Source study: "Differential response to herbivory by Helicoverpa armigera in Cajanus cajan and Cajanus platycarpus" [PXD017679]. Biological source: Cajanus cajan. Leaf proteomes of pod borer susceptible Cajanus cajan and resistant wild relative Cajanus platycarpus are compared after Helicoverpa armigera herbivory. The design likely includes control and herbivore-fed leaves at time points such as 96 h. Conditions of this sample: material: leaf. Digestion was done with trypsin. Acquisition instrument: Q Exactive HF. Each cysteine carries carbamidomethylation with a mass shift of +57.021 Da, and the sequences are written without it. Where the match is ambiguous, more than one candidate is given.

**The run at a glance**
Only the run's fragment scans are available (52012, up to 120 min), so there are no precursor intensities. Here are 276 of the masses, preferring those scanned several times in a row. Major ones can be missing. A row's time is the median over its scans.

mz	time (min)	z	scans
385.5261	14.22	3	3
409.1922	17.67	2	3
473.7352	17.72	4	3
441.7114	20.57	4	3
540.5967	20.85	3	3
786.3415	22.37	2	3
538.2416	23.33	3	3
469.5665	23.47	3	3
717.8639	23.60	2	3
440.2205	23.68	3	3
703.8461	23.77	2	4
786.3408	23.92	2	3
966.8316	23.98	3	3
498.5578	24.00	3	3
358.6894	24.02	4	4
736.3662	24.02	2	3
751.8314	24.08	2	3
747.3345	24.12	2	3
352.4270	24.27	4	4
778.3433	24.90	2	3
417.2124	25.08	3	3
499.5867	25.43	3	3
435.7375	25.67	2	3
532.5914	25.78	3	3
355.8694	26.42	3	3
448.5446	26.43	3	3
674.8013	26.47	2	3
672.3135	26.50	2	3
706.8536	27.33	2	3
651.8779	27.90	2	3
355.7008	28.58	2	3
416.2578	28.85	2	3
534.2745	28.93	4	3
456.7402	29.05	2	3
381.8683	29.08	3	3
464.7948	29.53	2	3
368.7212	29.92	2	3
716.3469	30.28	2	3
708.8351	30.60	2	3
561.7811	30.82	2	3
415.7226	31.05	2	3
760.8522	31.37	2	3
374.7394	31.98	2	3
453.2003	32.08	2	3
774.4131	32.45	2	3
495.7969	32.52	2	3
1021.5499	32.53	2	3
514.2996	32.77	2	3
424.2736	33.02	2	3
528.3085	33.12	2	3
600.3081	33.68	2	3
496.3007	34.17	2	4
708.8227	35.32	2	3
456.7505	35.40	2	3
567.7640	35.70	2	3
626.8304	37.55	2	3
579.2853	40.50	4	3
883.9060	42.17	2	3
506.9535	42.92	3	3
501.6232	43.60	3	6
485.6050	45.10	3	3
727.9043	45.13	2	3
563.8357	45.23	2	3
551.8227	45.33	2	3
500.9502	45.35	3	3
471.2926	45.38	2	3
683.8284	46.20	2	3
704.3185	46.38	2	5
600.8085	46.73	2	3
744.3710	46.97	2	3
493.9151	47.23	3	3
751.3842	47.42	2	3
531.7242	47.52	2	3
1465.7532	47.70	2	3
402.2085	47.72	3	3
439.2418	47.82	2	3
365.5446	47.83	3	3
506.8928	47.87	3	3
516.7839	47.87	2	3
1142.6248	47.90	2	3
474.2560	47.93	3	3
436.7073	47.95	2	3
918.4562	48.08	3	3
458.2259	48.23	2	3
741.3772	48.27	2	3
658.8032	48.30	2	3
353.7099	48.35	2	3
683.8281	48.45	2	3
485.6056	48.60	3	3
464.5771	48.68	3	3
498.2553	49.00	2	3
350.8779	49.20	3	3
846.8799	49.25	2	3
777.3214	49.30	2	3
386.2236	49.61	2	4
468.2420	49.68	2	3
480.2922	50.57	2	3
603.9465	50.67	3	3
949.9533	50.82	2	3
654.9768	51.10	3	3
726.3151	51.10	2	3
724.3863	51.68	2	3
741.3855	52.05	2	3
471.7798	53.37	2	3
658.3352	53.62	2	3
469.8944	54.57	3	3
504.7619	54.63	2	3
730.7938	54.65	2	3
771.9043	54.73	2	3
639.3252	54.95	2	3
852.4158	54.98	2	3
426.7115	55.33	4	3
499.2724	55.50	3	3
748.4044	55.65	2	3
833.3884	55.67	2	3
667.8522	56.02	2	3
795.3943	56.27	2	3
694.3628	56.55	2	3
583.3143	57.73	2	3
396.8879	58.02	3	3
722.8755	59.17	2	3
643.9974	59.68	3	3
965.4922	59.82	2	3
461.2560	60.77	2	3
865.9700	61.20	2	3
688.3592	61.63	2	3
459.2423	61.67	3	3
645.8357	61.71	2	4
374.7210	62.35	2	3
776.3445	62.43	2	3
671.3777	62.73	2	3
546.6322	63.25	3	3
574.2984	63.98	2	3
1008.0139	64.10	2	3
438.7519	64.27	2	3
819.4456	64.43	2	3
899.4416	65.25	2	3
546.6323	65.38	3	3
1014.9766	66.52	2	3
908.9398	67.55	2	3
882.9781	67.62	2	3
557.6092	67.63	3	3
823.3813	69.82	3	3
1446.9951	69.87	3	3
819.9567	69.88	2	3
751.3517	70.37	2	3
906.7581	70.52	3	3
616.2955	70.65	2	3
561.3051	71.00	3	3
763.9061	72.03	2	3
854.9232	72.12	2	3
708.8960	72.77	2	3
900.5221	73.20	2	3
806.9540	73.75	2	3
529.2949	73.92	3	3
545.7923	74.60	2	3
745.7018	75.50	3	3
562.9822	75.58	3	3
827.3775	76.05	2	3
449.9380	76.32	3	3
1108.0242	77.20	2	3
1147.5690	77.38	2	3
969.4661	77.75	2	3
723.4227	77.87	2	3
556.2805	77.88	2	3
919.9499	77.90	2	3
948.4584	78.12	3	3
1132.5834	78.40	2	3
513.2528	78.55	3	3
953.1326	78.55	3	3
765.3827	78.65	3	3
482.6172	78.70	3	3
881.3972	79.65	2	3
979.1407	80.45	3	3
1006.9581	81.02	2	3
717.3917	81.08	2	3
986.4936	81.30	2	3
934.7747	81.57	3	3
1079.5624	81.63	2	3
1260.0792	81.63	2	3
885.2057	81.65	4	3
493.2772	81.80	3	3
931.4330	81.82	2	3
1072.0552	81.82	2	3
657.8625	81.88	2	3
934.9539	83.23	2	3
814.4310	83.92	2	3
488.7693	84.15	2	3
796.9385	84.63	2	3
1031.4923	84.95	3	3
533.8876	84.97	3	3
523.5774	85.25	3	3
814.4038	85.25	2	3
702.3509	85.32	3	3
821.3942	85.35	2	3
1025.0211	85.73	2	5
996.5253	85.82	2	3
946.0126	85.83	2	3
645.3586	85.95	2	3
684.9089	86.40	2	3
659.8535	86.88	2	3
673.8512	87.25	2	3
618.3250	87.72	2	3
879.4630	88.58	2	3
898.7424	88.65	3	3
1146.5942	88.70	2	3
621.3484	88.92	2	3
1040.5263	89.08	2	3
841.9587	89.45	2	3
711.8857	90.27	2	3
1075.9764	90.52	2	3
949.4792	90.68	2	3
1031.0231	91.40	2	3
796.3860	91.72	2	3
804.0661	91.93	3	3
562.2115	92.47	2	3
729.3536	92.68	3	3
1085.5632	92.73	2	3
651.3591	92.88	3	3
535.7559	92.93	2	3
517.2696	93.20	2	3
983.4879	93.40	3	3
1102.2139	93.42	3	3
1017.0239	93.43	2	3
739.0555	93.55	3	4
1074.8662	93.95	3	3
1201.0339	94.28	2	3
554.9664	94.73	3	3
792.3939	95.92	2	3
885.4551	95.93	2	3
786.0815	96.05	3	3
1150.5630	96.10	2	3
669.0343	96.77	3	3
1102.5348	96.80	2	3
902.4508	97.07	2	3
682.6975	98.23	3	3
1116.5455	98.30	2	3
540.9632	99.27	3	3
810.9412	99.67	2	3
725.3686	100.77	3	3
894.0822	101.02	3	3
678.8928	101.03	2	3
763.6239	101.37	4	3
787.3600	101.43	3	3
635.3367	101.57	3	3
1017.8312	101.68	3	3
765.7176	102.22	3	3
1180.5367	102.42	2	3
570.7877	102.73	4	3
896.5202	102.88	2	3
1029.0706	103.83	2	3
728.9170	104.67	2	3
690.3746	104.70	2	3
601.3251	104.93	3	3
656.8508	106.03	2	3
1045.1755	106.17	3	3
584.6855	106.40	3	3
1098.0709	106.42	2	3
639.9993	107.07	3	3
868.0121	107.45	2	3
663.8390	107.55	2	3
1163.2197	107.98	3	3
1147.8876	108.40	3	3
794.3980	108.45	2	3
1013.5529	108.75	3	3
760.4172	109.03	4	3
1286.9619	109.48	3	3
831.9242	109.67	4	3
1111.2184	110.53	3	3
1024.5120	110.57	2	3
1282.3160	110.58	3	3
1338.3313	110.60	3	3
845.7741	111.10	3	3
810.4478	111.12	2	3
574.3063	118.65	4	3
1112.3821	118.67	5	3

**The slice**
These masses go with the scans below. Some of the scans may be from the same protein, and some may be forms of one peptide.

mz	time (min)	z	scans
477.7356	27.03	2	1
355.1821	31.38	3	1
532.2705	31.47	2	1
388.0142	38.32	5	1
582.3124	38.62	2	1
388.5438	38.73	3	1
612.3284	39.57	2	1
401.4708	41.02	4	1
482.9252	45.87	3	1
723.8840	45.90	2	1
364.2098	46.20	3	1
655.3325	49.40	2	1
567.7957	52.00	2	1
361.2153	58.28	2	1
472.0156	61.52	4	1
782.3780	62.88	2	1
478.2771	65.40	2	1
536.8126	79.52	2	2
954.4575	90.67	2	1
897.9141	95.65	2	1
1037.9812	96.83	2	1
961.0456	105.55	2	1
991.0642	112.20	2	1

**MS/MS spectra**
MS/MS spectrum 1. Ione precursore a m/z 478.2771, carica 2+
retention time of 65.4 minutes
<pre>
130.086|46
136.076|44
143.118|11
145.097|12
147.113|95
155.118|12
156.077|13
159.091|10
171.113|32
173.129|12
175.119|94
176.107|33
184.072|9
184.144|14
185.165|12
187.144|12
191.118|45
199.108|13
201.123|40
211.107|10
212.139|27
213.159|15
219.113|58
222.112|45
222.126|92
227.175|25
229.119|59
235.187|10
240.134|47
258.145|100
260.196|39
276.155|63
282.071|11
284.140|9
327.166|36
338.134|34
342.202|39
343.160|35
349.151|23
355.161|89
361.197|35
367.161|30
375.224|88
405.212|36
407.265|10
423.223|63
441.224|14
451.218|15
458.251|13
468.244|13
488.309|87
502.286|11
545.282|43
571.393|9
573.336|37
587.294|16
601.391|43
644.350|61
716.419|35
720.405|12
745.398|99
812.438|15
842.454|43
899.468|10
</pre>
Proposed sequence: (pyro)-QKEVLDLK, probability 0.70; or another sequence or form, probability 0.30
Peak labels: y1 at 147.11 | b2-H2O at 222.13 | y3 at 375.22 | y4 at 488.31 | b2 at 240.13 | y1-NH3 at 130.09 | int EVL at 342.20 | y2 at 260.20 | y6 at 716.42 | a2 at 212.14 | b4-NH3 at 451.22 | b4 at 468.24
Probable co-eluting peptide: LPTVSPWR, 2+, precursor 478.27. Ions: y1 at 175.12 | y2 at 361.20 | y3 at 458.25 | y4 at 545.28 | y5 at 644.35 | y6 at 745.40 | y7 at 842.45

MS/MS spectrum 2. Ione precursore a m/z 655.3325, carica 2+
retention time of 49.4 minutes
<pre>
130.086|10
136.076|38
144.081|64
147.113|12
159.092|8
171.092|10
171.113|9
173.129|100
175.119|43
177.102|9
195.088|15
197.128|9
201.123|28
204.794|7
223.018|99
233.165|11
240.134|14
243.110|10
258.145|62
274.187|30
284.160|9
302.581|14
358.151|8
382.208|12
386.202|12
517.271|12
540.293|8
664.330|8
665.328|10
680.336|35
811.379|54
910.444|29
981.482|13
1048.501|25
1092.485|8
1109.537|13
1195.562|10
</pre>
Proposed sequence: SLGAAVMYNQQK, probability 0.99
Peak labels: a2 at 173.13 | b3 at 258.15 | y6 at 811.38 | immonium Y at 136.08 | y5 at 680.34 | y7 at 910.44 | b2 at 201.12 | b3-H2O at 240.13 | y8 at 981.48 | y10 at 1109.54 | y1 at 147.11 | y4 at 517.27 | y3-NH3 at 386.20 | b5-H2O at 382.21 | y1-NH3 at 130.09 | int NQ at 243.11 | int LG at 171.11

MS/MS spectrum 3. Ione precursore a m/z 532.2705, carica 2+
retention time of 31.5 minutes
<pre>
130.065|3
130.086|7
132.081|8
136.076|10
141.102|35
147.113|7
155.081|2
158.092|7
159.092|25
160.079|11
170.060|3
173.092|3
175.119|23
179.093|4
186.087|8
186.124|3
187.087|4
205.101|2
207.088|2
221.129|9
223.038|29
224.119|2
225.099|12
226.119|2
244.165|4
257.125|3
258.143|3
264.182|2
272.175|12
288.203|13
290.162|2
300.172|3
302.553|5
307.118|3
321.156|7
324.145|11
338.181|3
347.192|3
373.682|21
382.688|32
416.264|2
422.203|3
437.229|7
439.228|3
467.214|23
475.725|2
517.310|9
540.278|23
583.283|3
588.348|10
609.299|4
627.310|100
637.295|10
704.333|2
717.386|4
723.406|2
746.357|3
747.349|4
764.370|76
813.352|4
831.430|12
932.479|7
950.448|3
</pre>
Proposed sequence: IWHSTTYR, probability 0.99
Peak labels: y5 at 627.31 | y6 at 764.37 | y6 2+ at 382.69 | immonium W at 159.09 | y1 at 175.12 | y7-NH3 2+ at 467.21 | y4 at 540.28 | y6-H2O 2+ at 373.68 | a2 at 272.18 | int HS at 225.10 | int WH at 324.15 | immonium Y at 136.08 | y1-NH3 at 158.09 | y2-NH3 at 321.16 | b3 at 437.23 | y5-H2O at 609.30 | y7 at 950.45 | y3 at 439.23 | b2 at 300.17 | y2 at 338.18 | y6-H2O at 746.36 | y3-NH3 at 422.20 | int HS-H2O at 207.09 | y7 2+ at 475.73

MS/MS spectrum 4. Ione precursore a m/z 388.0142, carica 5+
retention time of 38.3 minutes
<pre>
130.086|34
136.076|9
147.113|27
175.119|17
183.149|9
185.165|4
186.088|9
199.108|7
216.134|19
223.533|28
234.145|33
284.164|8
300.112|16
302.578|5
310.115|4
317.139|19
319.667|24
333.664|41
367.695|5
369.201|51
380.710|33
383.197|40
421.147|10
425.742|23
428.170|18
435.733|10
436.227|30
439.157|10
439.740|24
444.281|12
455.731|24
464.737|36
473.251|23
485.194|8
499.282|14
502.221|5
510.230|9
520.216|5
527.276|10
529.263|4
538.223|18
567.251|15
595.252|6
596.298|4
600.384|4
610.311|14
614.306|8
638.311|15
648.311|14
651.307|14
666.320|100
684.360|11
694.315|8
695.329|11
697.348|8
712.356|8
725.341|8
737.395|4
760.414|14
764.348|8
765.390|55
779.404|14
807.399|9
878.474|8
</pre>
Proposed sequence: VKEGDHVIIGQCRPLSK, probability 0.99
Peak labels: b6 at 666.32 | b7 at 765.39 | b6 2+ at 333.66 | b7 2+ at 383.20 | y8-NH3 2+ at 464.74 | y1-NH3 at 130.09 | y6 2+ at 380.71 | y2 at 234.15 | y7-NH3 2+ at 436.23 | y1 at 147.11 | b8 2+ at 439.74 | y8 2+ at 473.25 | y2-H2O at 216.13 | int CR at 317.14 | b6-H2O at 648.31 | y6 at 760.41 | y4 at 444.28 | int EGDH at 439.16 | y7-H2O 2+ at 435.73 | int CRPL at 527.28 | int GQ at 186.09 | b8 at 878.47 | b4-NH3 2+ at 199.11 | int GQCR at 502.22 | a7 at 737.40 | int GDH at 310.12 | b5 at 529.26 | y5 at 600.38

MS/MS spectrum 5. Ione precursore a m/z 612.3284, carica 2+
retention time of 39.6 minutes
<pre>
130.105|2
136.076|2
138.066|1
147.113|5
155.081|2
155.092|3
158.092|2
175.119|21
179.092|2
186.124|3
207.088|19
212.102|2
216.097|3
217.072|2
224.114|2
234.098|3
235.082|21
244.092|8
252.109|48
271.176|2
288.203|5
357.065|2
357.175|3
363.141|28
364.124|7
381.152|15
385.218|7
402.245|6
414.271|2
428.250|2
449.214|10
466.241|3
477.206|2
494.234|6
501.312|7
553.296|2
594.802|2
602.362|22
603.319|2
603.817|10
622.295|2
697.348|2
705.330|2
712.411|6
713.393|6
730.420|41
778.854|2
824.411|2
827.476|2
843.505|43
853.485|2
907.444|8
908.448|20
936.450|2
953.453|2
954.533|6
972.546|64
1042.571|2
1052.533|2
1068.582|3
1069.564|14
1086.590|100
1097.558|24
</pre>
Proposed sequence: HNEIQTVNIR, probability 0.99
Peak labels: y9 at 1086.59 | y8 at 972.55 | b2 at 252.11 | y7 at 843.51 | y6 at 730.42 | b3-H2O at 363.14 | y5 at 602.36 | b2-NH3 at 235.08 | y1 at 175.12 | b3 at 381.15 | y9-NH3 at 1069.56 | p-NH3 2+ at 603.82 | int NE at 244.09 | b3-NH3 at 364.12 | y3-NH3 at 385.22 | y4 at 501.31 | y6-H2O at 712.41 | b4 at 494.23 | y3 at 402.25 | y6-NH3 at 713.39 | y8-H2O at 954.53 | y2 at 288.20 | a4 at 466.24 | b2-H2O at 234.10 | int NE-CO at 216.10 | y9-H2O at 1068.58 | int NEI at 357.18 | y1-NH3 at 158.09 | b5 at 622.30 | p-H2O 2+ at 603.32 | y2-NH3 at 271.18 | a2 at 224.11 | b4-NH3 at 477.21 | b6-H2O at 705.33 | int TVNI at 428.25 | b8 at 936.45

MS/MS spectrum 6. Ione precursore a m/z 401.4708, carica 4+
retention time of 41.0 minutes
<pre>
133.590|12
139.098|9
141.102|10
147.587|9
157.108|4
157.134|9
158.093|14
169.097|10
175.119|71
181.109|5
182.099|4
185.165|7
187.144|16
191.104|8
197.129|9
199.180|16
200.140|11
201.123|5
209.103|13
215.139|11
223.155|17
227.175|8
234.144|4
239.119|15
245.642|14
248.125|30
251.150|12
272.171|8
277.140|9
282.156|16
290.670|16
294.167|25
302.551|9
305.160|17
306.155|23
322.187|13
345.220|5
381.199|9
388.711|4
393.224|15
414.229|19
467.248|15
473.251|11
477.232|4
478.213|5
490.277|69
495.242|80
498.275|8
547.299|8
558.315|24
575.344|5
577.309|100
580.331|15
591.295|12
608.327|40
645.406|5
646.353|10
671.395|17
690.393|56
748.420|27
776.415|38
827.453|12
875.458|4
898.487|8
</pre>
Proposed sequence: RHSNIPAHISPAFR, probability 0.99
Peak labels: y5 at 577.31 | b4 at 495.24 | y1 at 175.12 | y4 at 490.28 | y6 at 690.39 | b5 at 608.33 | b7 at 776.42 | b4 2+ at 248.13 | a7 at 748.42 | b2 at 294.17 | int PAH at 306.16 | y7 2+ at 414.23 | b8 3+ at 305.16 | int HI-CO at 223.16 | a4 at 467.25 | y3 at 393.22 | b4-H2O 2+ at 239.12 | a5 at 580.33 | y1-NH3 at 158.09 | y4 2+ at 245.64 | y2 at 322.19 | int AH at 209.10 | int HI at 251.15 | y7 at 827.45 | b5-NH3 at 591.30 | y4-NH3 at 473.25 | int PA-CO at 141.10 | int PA at 169.10 | y12-H2O 2+ at 646.35 | b2 2+ at 147.59 | b2-NH3 at 277.14 | b3 at 381.20 | y8 at 898.49 | b3 2+ at 191.10 | y9 2+ at 498.28 | int AH-CO at 181.11 | b4-NH3 at 478.21 | int IS at 201.12 | y1-H2O at 157.11 | b4-H2O at 477.23 | b7 2+ at 388.71 | b3-H2O 2+ at 182.10

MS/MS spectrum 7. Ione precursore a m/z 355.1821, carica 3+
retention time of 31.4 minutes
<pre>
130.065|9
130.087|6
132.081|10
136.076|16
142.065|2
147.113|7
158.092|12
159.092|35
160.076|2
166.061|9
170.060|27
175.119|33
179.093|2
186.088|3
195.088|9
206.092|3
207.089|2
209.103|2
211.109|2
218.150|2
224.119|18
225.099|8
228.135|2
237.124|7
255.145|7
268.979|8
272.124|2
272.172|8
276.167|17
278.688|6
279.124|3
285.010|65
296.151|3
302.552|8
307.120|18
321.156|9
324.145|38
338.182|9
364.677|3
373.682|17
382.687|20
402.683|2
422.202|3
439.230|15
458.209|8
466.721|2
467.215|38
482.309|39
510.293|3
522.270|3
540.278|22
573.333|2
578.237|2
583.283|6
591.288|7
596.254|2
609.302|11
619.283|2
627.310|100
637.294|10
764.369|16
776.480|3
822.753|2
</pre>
Same neutral mass as scan 3, at another charge and at about the same time. Shared peaks include that scan's y1, y2, y3, y4, y5, y6 and y6 2+.
Proposed sequence: IWHSTTYR, probability 0.99
Peak labels: y5 at 627.31 | y7-NH3 2+ at 467.22 | int WH at 324.15 | immonium W at 159.09 | y1 at 175.12 | y4 at 540.28 | y6 2+ at 382.69 | y6-H2O 2+ at 373.68 | y6 at 764.37 | immonium Y at 136.08 | y3 at 439.23 | y1-NH3 at 158.09 | y5-H2O at 609.30 | y2-NH3 at 321.16 | y2 at 338.18 | int HS at 225.10 | y3-NH3 at 422.20 | int WH-CO at 296.15 | y4-H2O at 522.27 | y7-H2O 2+ at 466.72 | int HS-H2O at 207.09

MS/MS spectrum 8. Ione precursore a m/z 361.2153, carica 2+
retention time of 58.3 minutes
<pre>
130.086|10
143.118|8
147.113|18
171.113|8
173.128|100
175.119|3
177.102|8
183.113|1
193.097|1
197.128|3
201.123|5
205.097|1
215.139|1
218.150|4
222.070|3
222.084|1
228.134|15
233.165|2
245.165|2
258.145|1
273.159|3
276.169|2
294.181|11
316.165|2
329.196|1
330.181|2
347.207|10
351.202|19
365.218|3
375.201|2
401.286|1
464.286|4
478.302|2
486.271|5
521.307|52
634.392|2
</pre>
Proposed sequence: SIGLGFK, probability 0.99
Peak labels: a2 at 173.13 | y5 at 521.31 | y3 at 351.20 | y1 at 147.11 | int GLG at 228.13 | y2 at 294.18 | y1-NH3 at 130.09 | int IG-CO at 143.12 | int GF-CO at 177.10 | int IG at 171.11 | b2 at 201.12 | y4 at 464.29 | int GLGF at 375.20 | y6 at 634.39 | y2-H2O at 276.17 | b3 at 258.15 | b2-H2O at 183.11 | int GF at 205.10

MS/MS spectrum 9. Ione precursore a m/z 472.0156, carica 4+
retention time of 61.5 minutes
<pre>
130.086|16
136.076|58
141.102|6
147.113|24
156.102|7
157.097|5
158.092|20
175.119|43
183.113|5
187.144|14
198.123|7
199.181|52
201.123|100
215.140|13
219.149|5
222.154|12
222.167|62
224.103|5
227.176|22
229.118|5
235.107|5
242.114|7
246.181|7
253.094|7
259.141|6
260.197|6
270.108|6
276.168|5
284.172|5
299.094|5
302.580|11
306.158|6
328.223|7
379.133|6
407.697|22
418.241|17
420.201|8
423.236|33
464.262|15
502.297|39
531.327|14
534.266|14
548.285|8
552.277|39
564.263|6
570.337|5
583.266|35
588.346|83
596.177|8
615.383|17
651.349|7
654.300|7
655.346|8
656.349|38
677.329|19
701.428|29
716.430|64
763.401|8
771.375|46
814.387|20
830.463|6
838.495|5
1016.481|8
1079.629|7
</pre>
Proposed sequence: DIPKDHVLQHLGLAATR isolated at M+1, probability 0.98
Peak labels: a2 at 201.12 | y6 at 588.35 | y1 at 175.12 | y7 at 701.43 | y1-NH3 at 158.09 | y4 at 418.24 | y5 at 531.33 | y10 at 1079.63 | y2-NH3 at 259.14 | y6-H2O at 570.34 | y2 at 276.17 | b2 at 229.12 | y8 at 838.50

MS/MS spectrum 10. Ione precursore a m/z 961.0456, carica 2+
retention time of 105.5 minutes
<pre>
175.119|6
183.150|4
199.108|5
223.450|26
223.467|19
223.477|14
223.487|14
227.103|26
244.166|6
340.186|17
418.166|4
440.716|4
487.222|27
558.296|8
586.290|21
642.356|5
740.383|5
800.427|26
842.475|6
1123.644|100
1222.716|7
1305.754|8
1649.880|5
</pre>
Proposed sequence: none found

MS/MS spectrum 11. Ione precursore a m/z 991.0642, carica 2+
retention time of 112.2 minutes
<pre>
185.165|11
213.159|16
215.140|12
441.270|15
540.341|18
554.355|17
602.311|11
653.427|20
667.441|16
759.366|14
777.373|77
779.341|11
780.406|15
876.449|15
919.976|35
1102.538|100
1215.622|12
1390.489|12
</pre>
Proposed sequence: RGLGIRLLPATEQDAATAK, probability 0.60; or another sequence or form, probability 0.40
Peak labels: y11 at 1102.54 | b6 at 653.43 | y12 at 1215.62

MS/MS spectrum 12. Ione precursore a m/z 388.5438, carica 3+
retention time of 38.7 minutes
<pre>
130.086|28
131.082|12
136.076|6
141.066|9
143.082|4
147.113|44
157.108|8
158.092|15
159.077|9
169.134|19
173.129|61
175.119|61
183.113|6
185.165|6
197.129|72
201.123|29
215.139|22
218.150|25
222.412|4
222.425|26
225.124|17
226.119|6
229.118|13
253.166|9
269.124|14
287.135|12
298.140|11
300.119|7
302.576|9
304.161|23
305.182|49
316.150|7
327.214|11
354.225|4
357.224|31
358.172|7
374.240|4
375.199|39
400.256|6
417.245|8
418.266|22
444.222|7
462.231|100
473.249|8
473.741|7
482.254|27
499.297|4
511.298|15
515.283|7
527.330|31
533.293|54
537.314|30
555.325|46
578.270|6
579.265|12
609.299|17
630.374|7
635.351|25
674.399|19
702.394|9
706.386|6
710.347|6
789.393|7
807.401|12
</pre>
Proposed sequence: SIRPTFSAER, probability 0.99
Peak labels: y4 at 462.23 | y1 at 175.12 | a2 at 173.13 | b5 at 555.33 | y3 at 375.20 | a5 at 527.33 | b3 at 357.22 | b5-H2O at 537.31 | b2 at 201.12 | y8 2+ at 482.25 | y2 at 304.16 | a6 at 674.40 | y5 at 609.30 | y1-NH3 at 158.09 | int SA-CO at 131.08 | y2-NH3 at 287.14 | y7 at 807.40 | int SA-H2O at 141.07 | b6 at 702.39 | int SA at 159.08 | y8-H2O 2+ at 473.25 | y1-H2O at 157.11 | y8-NH3 2+ at 473.74 | y3-NH3 at 358.17 | y7-H2O at 789.39 | y4-H2O at 444.22 | y6 at 710.35 | b2-H2O at 183.11

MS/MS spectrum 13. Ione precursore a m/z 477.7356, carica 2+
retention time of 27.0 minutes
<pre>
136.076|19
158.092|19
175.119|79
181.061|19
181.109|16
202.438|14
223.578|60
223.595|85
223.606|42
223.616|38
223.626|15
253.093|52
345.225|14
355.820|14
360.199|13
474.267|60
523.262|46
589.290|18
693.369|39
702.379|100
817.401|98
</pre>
Proposed sequence: HDVEVAER, probability 0.99
Peak labels: y6 at 702.38 | y7 at 817.40 | y1 at 175.12 | y4 at 474.27 | b2 at 253.09 | y1-NH3 at 158.09

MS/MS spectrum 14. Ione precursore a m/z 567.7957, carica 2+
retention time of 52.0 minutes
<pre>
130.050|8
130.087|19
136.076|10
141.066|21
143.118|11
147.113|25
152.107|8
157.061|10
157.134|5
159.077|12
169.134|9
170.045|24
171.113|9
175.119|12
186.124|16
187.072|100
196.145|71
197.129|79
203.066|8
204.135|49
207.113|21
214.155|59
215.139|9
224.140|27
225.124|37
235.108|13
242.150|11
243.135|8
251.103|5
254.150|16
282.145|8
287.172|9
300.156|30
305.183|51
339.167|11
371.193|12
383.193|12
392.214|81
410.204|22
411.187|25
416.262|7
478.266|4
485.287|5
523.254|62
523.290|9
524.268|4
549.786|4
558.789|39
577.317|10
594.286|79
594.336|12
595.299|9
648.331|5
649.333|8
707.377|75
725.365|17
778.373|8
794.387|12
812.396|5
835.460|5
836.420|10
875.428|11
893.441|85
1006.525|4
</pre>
Proposed sequence: QLGELAMSTGK, probability 0.99
Peak labels: int GE at 187.07 | y9 at 893.44 | y4 at 392.21 | y6 at 594.29 | y7 at 707.38 | y5 at 523.25 | a2 at 214.16 | y3 at 305.18 | y2 at 204.14 | p-H2O 2+ at 558.79 | b2-NH3 at 225.12 | int LGE at 300.16 | b2-H2O at 224.14 | b4-NH3 at 411.19 | y1 at 147.11 | b4-H2O at 410.20 | int TG-H2O at 141.07 | y1-NH3 at 130.09 | b7-H2O at 725.37 | y2-H2O at 186.12 | int TG at 159.08 | int GELA at 371.19 | y9-H2O at 875.43 | int LG-CO at 143.12 | b2 at 242.15 | y8 at 836.42 | b5-H2O at 523.29 | int EL-CO at 215.14 | int LG at 171.11 | y3-H2O at 287.17 | b3-NH3 at 282.15 | int EL at 243.14 | b8-H2O at 812.40 | b5-NH3 at 524.27 | y10 at 1006.53

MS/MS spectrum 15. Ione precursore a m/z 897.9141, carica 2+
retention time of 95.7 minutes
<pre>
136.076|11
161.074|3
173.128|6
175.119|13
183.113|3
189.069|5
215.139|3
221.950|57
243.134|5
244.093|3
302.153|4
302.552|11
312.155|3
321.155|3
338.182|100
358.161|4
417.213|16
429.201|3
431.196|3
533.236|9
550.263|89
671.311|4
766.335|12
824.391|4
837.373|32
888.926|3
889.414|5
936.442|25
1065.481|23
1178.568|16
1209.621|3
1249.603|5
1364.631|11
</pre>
Proposed sequence: GMIEDALEVATDPDYR, probability 0.99
Peak labels: y2 at 338.18 | y4 at 550.26 | y7 at 837.37 | y8 at 936.44 | y9 at 1065.48 | y10 at 1178.57 | y1 at 175.12 | y6 at 766.34 | y12 at 1364.63 | immonium Y at 136.08 | int IE at 243.13 | y11 at 1249.60 | b2 at 189.07 | b3 at 302.15 | int IED at 358.16 | b4 at 431.20 | y2-NH3 at 321.16 | a2 at 161.07 | int IE-CO at 215.14

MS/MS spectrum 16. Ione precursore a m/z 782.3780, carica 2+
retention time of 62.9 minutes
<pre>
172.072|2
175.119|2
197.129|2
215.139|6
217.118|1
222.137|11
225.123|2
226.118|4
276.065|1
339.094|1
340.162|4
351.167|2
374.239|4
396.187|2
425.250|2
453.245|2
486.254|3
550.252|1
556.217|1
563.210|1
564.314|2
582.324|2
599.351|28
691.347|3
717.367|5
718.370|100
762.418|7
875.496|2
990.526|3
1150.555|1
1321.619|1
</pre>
Proposed sequence: ELGNCDLYPQNLK, probability 0.99
Peak labels: y5 at 599.35 | y6 at 762.42 | a2 at 215.14 | y3 at 374.24 | int PQN at 340.16 | y8 at 990.53 | int PQNL at 453.25 | y7 at 875.50 | b2-H2O at 225.12 | y5-NH3 at 582.32 | b4-H2O at 396.19 | y11 at 1321.62 | y9 at 1150.56 | b5-H2O at 556.22

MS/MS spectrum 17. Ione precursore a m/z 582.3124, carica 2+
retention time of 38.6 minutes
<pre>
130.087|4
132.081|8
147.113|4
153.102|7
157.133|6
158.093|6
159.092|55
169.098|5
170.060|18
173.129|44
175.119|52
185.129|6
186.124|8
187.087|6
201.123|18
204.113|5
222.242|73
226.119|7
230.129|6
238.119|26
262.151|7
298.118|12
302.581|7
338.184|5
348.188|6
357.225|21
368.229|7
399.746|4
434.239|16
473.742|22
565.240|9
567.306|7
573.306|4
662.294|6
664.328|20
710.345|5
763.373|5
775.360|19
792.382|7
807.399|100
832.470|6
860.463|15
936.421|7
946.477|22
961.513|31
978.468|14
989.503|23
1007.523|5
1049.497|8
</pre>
The same neutral mass as scan 12, in a different charge state and at about the same time. Shared peaks include that scan's b2, b3, y1, y6 and y7.
Proposed sequence: SIRPTFSAER, probability 0.98
Peak labels: y7 at 807.40 | y1 at 175.12 | a2 at 173.13 | a9 at 961.51 | b9 at 989.50 | y8-NH3 2+ at 473.74 | y8-NH3 at 946.48 | b3 at 357.23 | b2 at 201.12 | b8 at 860.46 | y1-NH3 at 158.09 | a8 at 832.47 | y6 at 710.35 | p-H2O 2+ at 573.31

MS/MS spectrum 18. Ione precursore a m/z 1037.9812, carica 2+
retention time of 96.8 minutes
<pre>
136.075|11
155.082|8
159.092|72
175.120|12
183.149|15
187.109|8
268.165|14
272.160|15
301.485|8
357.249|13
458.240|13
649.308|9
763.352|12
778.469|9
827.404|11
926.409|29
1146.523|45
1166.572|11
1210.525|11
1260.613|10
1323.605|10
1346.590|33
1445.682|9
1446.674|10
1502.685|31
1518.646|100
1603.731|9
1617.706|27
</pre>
Proposed sequence: TGIWVGDCFIYNNSSWR, probability 0.90
Peak labels: y12 at 1518.65 | immonium W at 159.09 | y10 at 1346.59 | y7 at 926.41 | y13 at 1617.71 | b3 at 272.16 | b4 at 458.24 | y1 at 175.12 | y6 at 763.35 | immonium Y at 136.08 | y5 at 649.31

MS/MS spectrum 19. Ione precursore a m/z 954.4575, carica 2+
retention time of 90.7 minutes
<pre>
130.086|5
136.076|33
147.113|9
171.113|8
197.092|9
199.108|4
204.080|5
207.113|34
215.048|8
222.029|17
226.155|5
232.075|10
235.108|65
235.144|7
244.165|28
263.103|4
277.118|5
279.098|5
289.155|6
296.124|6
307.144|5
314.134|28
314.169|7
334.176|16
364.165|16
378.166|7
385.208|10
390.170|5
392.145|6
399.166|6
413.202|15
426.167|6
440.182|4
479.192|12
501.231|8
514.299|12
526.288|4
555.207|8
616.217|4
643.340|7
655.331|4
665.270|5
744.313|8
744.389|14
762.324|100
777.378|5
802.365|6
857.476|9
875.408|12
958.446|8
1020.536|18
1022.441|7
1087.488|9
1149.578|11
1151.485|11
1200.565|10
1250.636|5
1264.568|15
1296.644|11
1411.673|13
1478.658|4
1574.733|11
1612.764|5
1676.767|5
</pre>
Proposed sequence: YAVYDFEYLTEGNVPK, probability 0.99
Peak labels: b2 at 235.11 | a2 at 207.11 | immonium Y at 136.08 | y2 at 244.17 | y9 at 1020.54 | b3 at 334.18 | y7 at 744.39 | y12 at 1411.67 | y5 at 514.30 | y13 at 1574.73 | y11 at 1296.64 | y10 at 1149.58 | y8 at 857.48 | y1 at 147.11 | int YDFE at 555.21 | y6 at 643.34 | int VYD at 378.17 | int YDF at 426.17 | int DFE at 392.15 | y2-H2O at 226.16 | y1-NH3 at 130.09 | int FEY at 440.18
Probable co-eluting peptide: ACPTDVLEM(ox)IPWDGCK, 2+, precursor 954.42. Ions: b2 at 232.08 | y2 at 307.14 | y3 at 364.17 | y4 at 479.19 | y5 at 665.27 | y6 at 762.32 | y7 at 875.41 | y8 at 1022.44 | y9 at 1151.49 | y10 at 1264.57 | y12 at 1478.66 | y14 at 1676.77

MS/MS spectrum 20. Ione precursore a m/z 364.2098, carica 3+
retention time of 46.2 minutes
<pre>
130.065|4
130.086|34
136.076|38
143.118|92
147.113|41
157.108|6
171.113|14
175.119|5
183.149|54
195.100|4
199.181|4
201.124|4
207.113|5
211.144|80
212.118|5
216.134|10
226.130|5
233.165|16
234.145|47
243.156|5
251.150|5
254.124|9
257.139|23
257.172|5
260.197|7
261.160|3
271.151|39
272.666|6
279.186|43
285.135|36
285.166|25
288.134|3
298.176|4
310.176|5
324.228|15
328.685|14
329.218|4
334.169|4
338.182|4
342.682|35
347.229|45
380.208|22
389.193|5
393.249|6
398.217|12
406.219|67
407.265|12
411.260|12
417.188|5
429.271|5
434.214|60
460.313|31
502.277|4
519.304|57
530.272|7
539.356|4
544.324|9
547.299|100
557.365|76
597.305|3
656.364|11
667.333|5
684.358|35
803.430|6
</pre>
Proposed sequence: RNYLHFIK, probability 0.99
Peak labels: b4 at 547.30 | a3 at 406.22 | b3 at 434.21 | a4 at 519.30 | y1 at 147.11 | b2 at 271.15 | immonium Y at 136.08 | b5 at 684.36 | b5 2+ at 342.68 | y1-NH3 at 130.09 | int LHF at 398.22 | y3 at 407.27 | a5 at 656.36 | y4 at 544.32 | b2-NH3 at 254.12 | y2 at 260.20 | b4-NH3 at 530.27 | y4 2+ at 272.67 | b5-NH3 at 667.33 | a2 at 243.16 | b3-NH3 at 417.19 | b5-NH3 2+ at 334.17

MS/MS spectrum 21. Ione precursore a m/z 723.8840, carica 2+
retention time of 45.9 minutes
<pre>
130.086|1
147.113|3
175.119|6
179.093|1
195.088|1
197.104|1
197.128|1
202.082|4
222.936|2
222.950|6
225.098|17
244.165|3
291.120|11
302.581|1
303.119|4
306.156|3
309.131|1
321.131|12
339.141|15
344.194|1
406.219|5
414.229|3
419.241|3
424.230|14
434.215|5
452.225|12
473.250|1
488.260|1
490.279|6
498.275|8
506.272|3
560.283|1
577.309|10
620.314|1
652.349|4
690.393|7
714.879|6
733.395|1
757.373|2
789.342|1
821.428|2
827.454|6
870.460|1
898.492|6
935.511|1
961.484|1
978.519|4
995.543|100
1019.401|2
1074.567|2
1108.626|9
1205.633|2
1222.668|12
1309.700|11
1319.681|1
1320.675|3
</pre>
Against scan 6, the neutral mass is about 156.10 Da lighter. The peaks in common include that scan's y1, y4, y5, y6, y7, y7 2+, y8 and y9 2+. Shifted by that mass: scan 6's b3 to 225.10 (b2 here), b4 to 339.14 (b3 here), b5 to 452.23 (b4 here), b7 to 620.31 (b6 here).
Proposed sequence: HSNIPAHISPAFR, probability 0.99
Peak labels: y9 at 995.54 | b2 at 225.10 | b3 at 339.14 | a4 at 424.23 | b4 at 452.23 | y11 at 1222.67 | b3-H2O at 321.13 | y12 at 1309.70 | y5 at 577.31 | y10 at 1108.63 | y9 2+ at 498.28 | y6 at 690.39 | p-H2O 2+ at 714.88 | y4 at 490.28 | y7 at 827.45 | y1 at 175.12 | y8 at 898.49 | b4-H2O at 434.22 | int SN at 202.08 | y9-NH3 at 978.52 | int PAH at 306.16 | int PAHIS at 506.27 | y7 2+ at 414.23 | int IPAH at 419.24 | y11-NH3 at 1205.63 | b7 at 757.37 | b6 at 620.31 | a2 at 197.10 | y4-NH3 at 473.25 | b8 at 870.46 | y5-NH3 at 560.28

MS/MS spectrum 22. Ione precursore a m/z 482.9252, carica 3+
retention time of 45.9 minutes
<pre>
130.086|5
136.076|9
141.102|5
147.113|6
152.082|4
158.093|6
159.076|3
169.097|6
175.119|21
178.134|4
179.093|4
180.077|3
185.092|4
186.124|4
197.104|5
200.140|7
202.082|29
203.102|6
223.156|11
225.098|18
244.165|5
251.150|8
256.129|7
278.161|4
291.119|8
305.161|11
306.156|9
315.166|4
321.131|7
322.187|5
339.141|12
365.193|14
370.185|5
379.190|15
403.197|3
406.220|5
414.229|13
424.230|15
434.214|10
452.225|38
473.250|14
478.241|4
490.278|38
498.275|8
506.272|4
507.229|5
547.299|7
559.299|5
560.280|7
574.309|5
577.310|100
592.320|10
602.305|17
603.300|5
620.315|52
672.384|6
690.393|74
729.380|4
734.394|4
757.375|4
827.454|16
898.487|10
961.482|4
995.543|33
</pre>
Same neutral mass as scan 21, at another charge and at about the same time. The peaks in common include scan 21's y4, y5, y6, y7, y7 2+, y8, y9 and y9 2+.
Proposed sequence: HSNIPAHISPAFR, probability 0.99
Peak labels: y5 at 577.31 | y6 at 690.39 | b6 at 620.32 | y4 at 490.28 | b4 at 452.23 | y9 at 995.54 | int SN at 202.08 | y1 at 175.12 | b2 at 225.10 | b6-H2O at 602.31 | y7 at 827.45 | b7 2+ at 379.19 | a4 at 424.23 | y4-NH3 at 473.25 | y7 2+ at 414.23 | b3 at 339.14 | int HI-CO at 223.16 | y2-NH3 at 305.16 | a6 at 592.32 | y8 at 898.49 | b4-H2O at 434.21 | int PAH at 306.16 | y9 2+ at 498.28 | int HI at 251.15 | int SPA at 256.13 | y5-NH3 at 560.28 | b3-H2O at 321.13 | int PA at 169.10 | y1-NH3 at 158.09 | y6-H2O at 672.38 | int PA-CO at 141.10 | y5-H2O at 559.30 | y2 at 322.19 | b7-H2O 2+ at 370.19 | a2 at 197.10 | b7 at 757.38 | int SP at 185.09 | int PAHIS at 506.27 | int SNI at 315.17 | a7 at 729.38 | int SPAF at 403.20

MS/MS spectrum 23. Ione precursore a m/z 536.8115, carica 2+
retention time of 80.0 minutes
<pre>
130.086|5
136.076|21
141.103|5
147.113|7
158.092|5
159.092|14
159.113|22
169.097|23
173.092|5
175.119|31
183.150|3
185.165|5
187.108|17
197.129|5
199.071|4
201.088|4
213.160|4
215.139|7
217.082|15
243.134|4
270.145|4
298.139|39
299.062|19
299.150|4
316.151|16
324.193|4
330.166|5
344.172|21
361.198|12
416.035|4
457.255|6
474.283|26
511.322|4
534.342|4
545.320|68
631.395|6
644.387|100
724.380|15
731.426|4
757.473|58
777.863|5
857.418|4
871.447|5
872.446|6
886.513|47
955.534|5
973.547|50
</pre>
Proposed sequence: VSEIVAIWR, probability 0.99
Peak labels: y5 at 644.39 | y4 at 545.32 | y6 at 757.47 | y8 at 973.55 | y7 at 886.51 | b3-H2O at 298.14 | y1 at 175.12 | y3 at 474.28 | b2-H2O at 169.10 | a2 at 159.11 | y2-NH3 at 344.17 | b2 at 187.11 | b3 at 316.15 | int SE at 217.08 | immonium W at 159.09 | y2 at 361.20 | int EI-CO at 215.14 | y3-NH3 at 457.26 | int SEI at 330.17 | y1-NH3 at 158.09 | y8-H2O at 955.53 | int IV-CO at 185.17 | int EI at 243.13 | int SE-H2O at 199.07 | int IV at 213.16

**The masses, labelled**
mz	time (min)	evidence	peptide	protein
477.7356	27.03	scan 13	HDVEVAER	Aquaporin PIP2-3 (A0A151TBS6)
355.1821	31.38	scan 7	IWHSTTYR	Coatomer subunit beta'-2 (A0A151RWI9)
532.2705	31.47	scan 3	IWHSTTYR	Coatomer subunit beta'-2 (A0A151RWI9)
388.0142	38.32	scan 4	VKEGDHVIIGQCRPLSK	Small ribosomal subunit protein uS17 (A0A151SRB5)
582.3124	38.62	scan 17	SIRPTFSAER	a variant or close relative of Coatomer subunit beta'-2 (A0A151RWI9)
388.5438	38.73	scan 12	SIRPTFSAER	a variant or close relative of Coatomer subunit beta'-2 (A0A151RWI9)
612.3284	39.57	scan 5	HNEIQTVNIR	a variant or close relative of Coatomer subunit beta'-2 (A0A151RWI9)
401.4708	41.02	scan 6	RHSNIPAHISPAFR	Small ribosomal subunit protein uS17 (A0A151SRB5)
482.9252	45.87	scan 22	HSNIPAHISPAFR	Small ribosomal subunit protein uS17 (A0A151SRB5)
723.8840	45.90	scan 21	HSNIPAHISPAFR	Small ribosomal subunit protein uS17 (A0A151SRB5)
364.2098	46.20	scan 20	RNYLHFIK	Small ribosomal subunit protein uS17 (A0A151SRB5)
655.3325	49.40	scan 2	SLGAAVMYNQQK	Aquaporin PIP2-3 (A0A151TBS6)
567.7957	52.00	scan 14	QLGELAMSTGK	Coatomer subunit beta'-2 (A0A151RWI9)
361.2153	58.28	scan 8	SIGLGFK	Small ribosomal subunit protein uS17 (A0A151SRB5)
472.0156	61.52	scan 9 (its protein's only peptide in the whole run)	DIPKDHVLQHLGLAATR isolated at M+1	Protein transport protein SEC23 (A0A151R725) (rests on one peptide)
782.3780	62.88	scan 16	ELGNCDLYPQNLK	Coatomer subunit beta'-2 (A0A151RWI9)
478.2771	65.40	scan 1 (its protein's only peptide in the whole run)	(pyro)-QKEVLDLK (uncertain)	Disease resistance RPP13-like protein 1 (A0A151S7L1), if the peptide is right (rests on one peptide)
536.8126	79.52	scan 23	VSEIVAIWR	Coatomer subunit beta'-2 (A0A151RWI9)
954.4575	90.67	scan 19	YAVYDFEYLTEGNVPK	Actin-depolymerizing factor 2 (A0A151T690)
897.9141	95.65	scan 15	GMIEDALEVATDPDYR	Coatomer subunit beta'-2 (A0A151RWI9)
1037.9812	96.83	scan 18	TGIWVGDCFIYNNSSWR	Coatomer subunit beta'-2 (A0A151RWI9)
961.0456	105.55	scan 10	unknown	-
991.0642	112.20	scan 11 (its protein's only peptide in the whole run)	RGLGIRLLPATEQDAATAK (uncertain)	Coiled-coil domain-containing protein 130 family (A0A151S1W3), if the peptide is right (rests on one peptide)

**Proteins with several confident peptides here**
- Scans 2 and 13: 2 peptides of Aquaporin PIP2-3 (KK1_019097, A0A151TBS6). These scans cover residues 4-11 and 233-244 of its 289 residues.
- Scans 3, 5, 7, 12, 14, 15, 16, 17, 18 and 23: 8 peptides of Coatomer subunit beta'-2 (KK1_031490, A0A151RWI9) or of its close relatives.
- Scans 4, 6, 8, 20, 21 and 22: 5 peptides of Small ribosomal subunit protein uS17 (KK1_003627, A0A151SRB5). These scans cover residues 35-41, 86-93 and 101-131 of its 156 residues.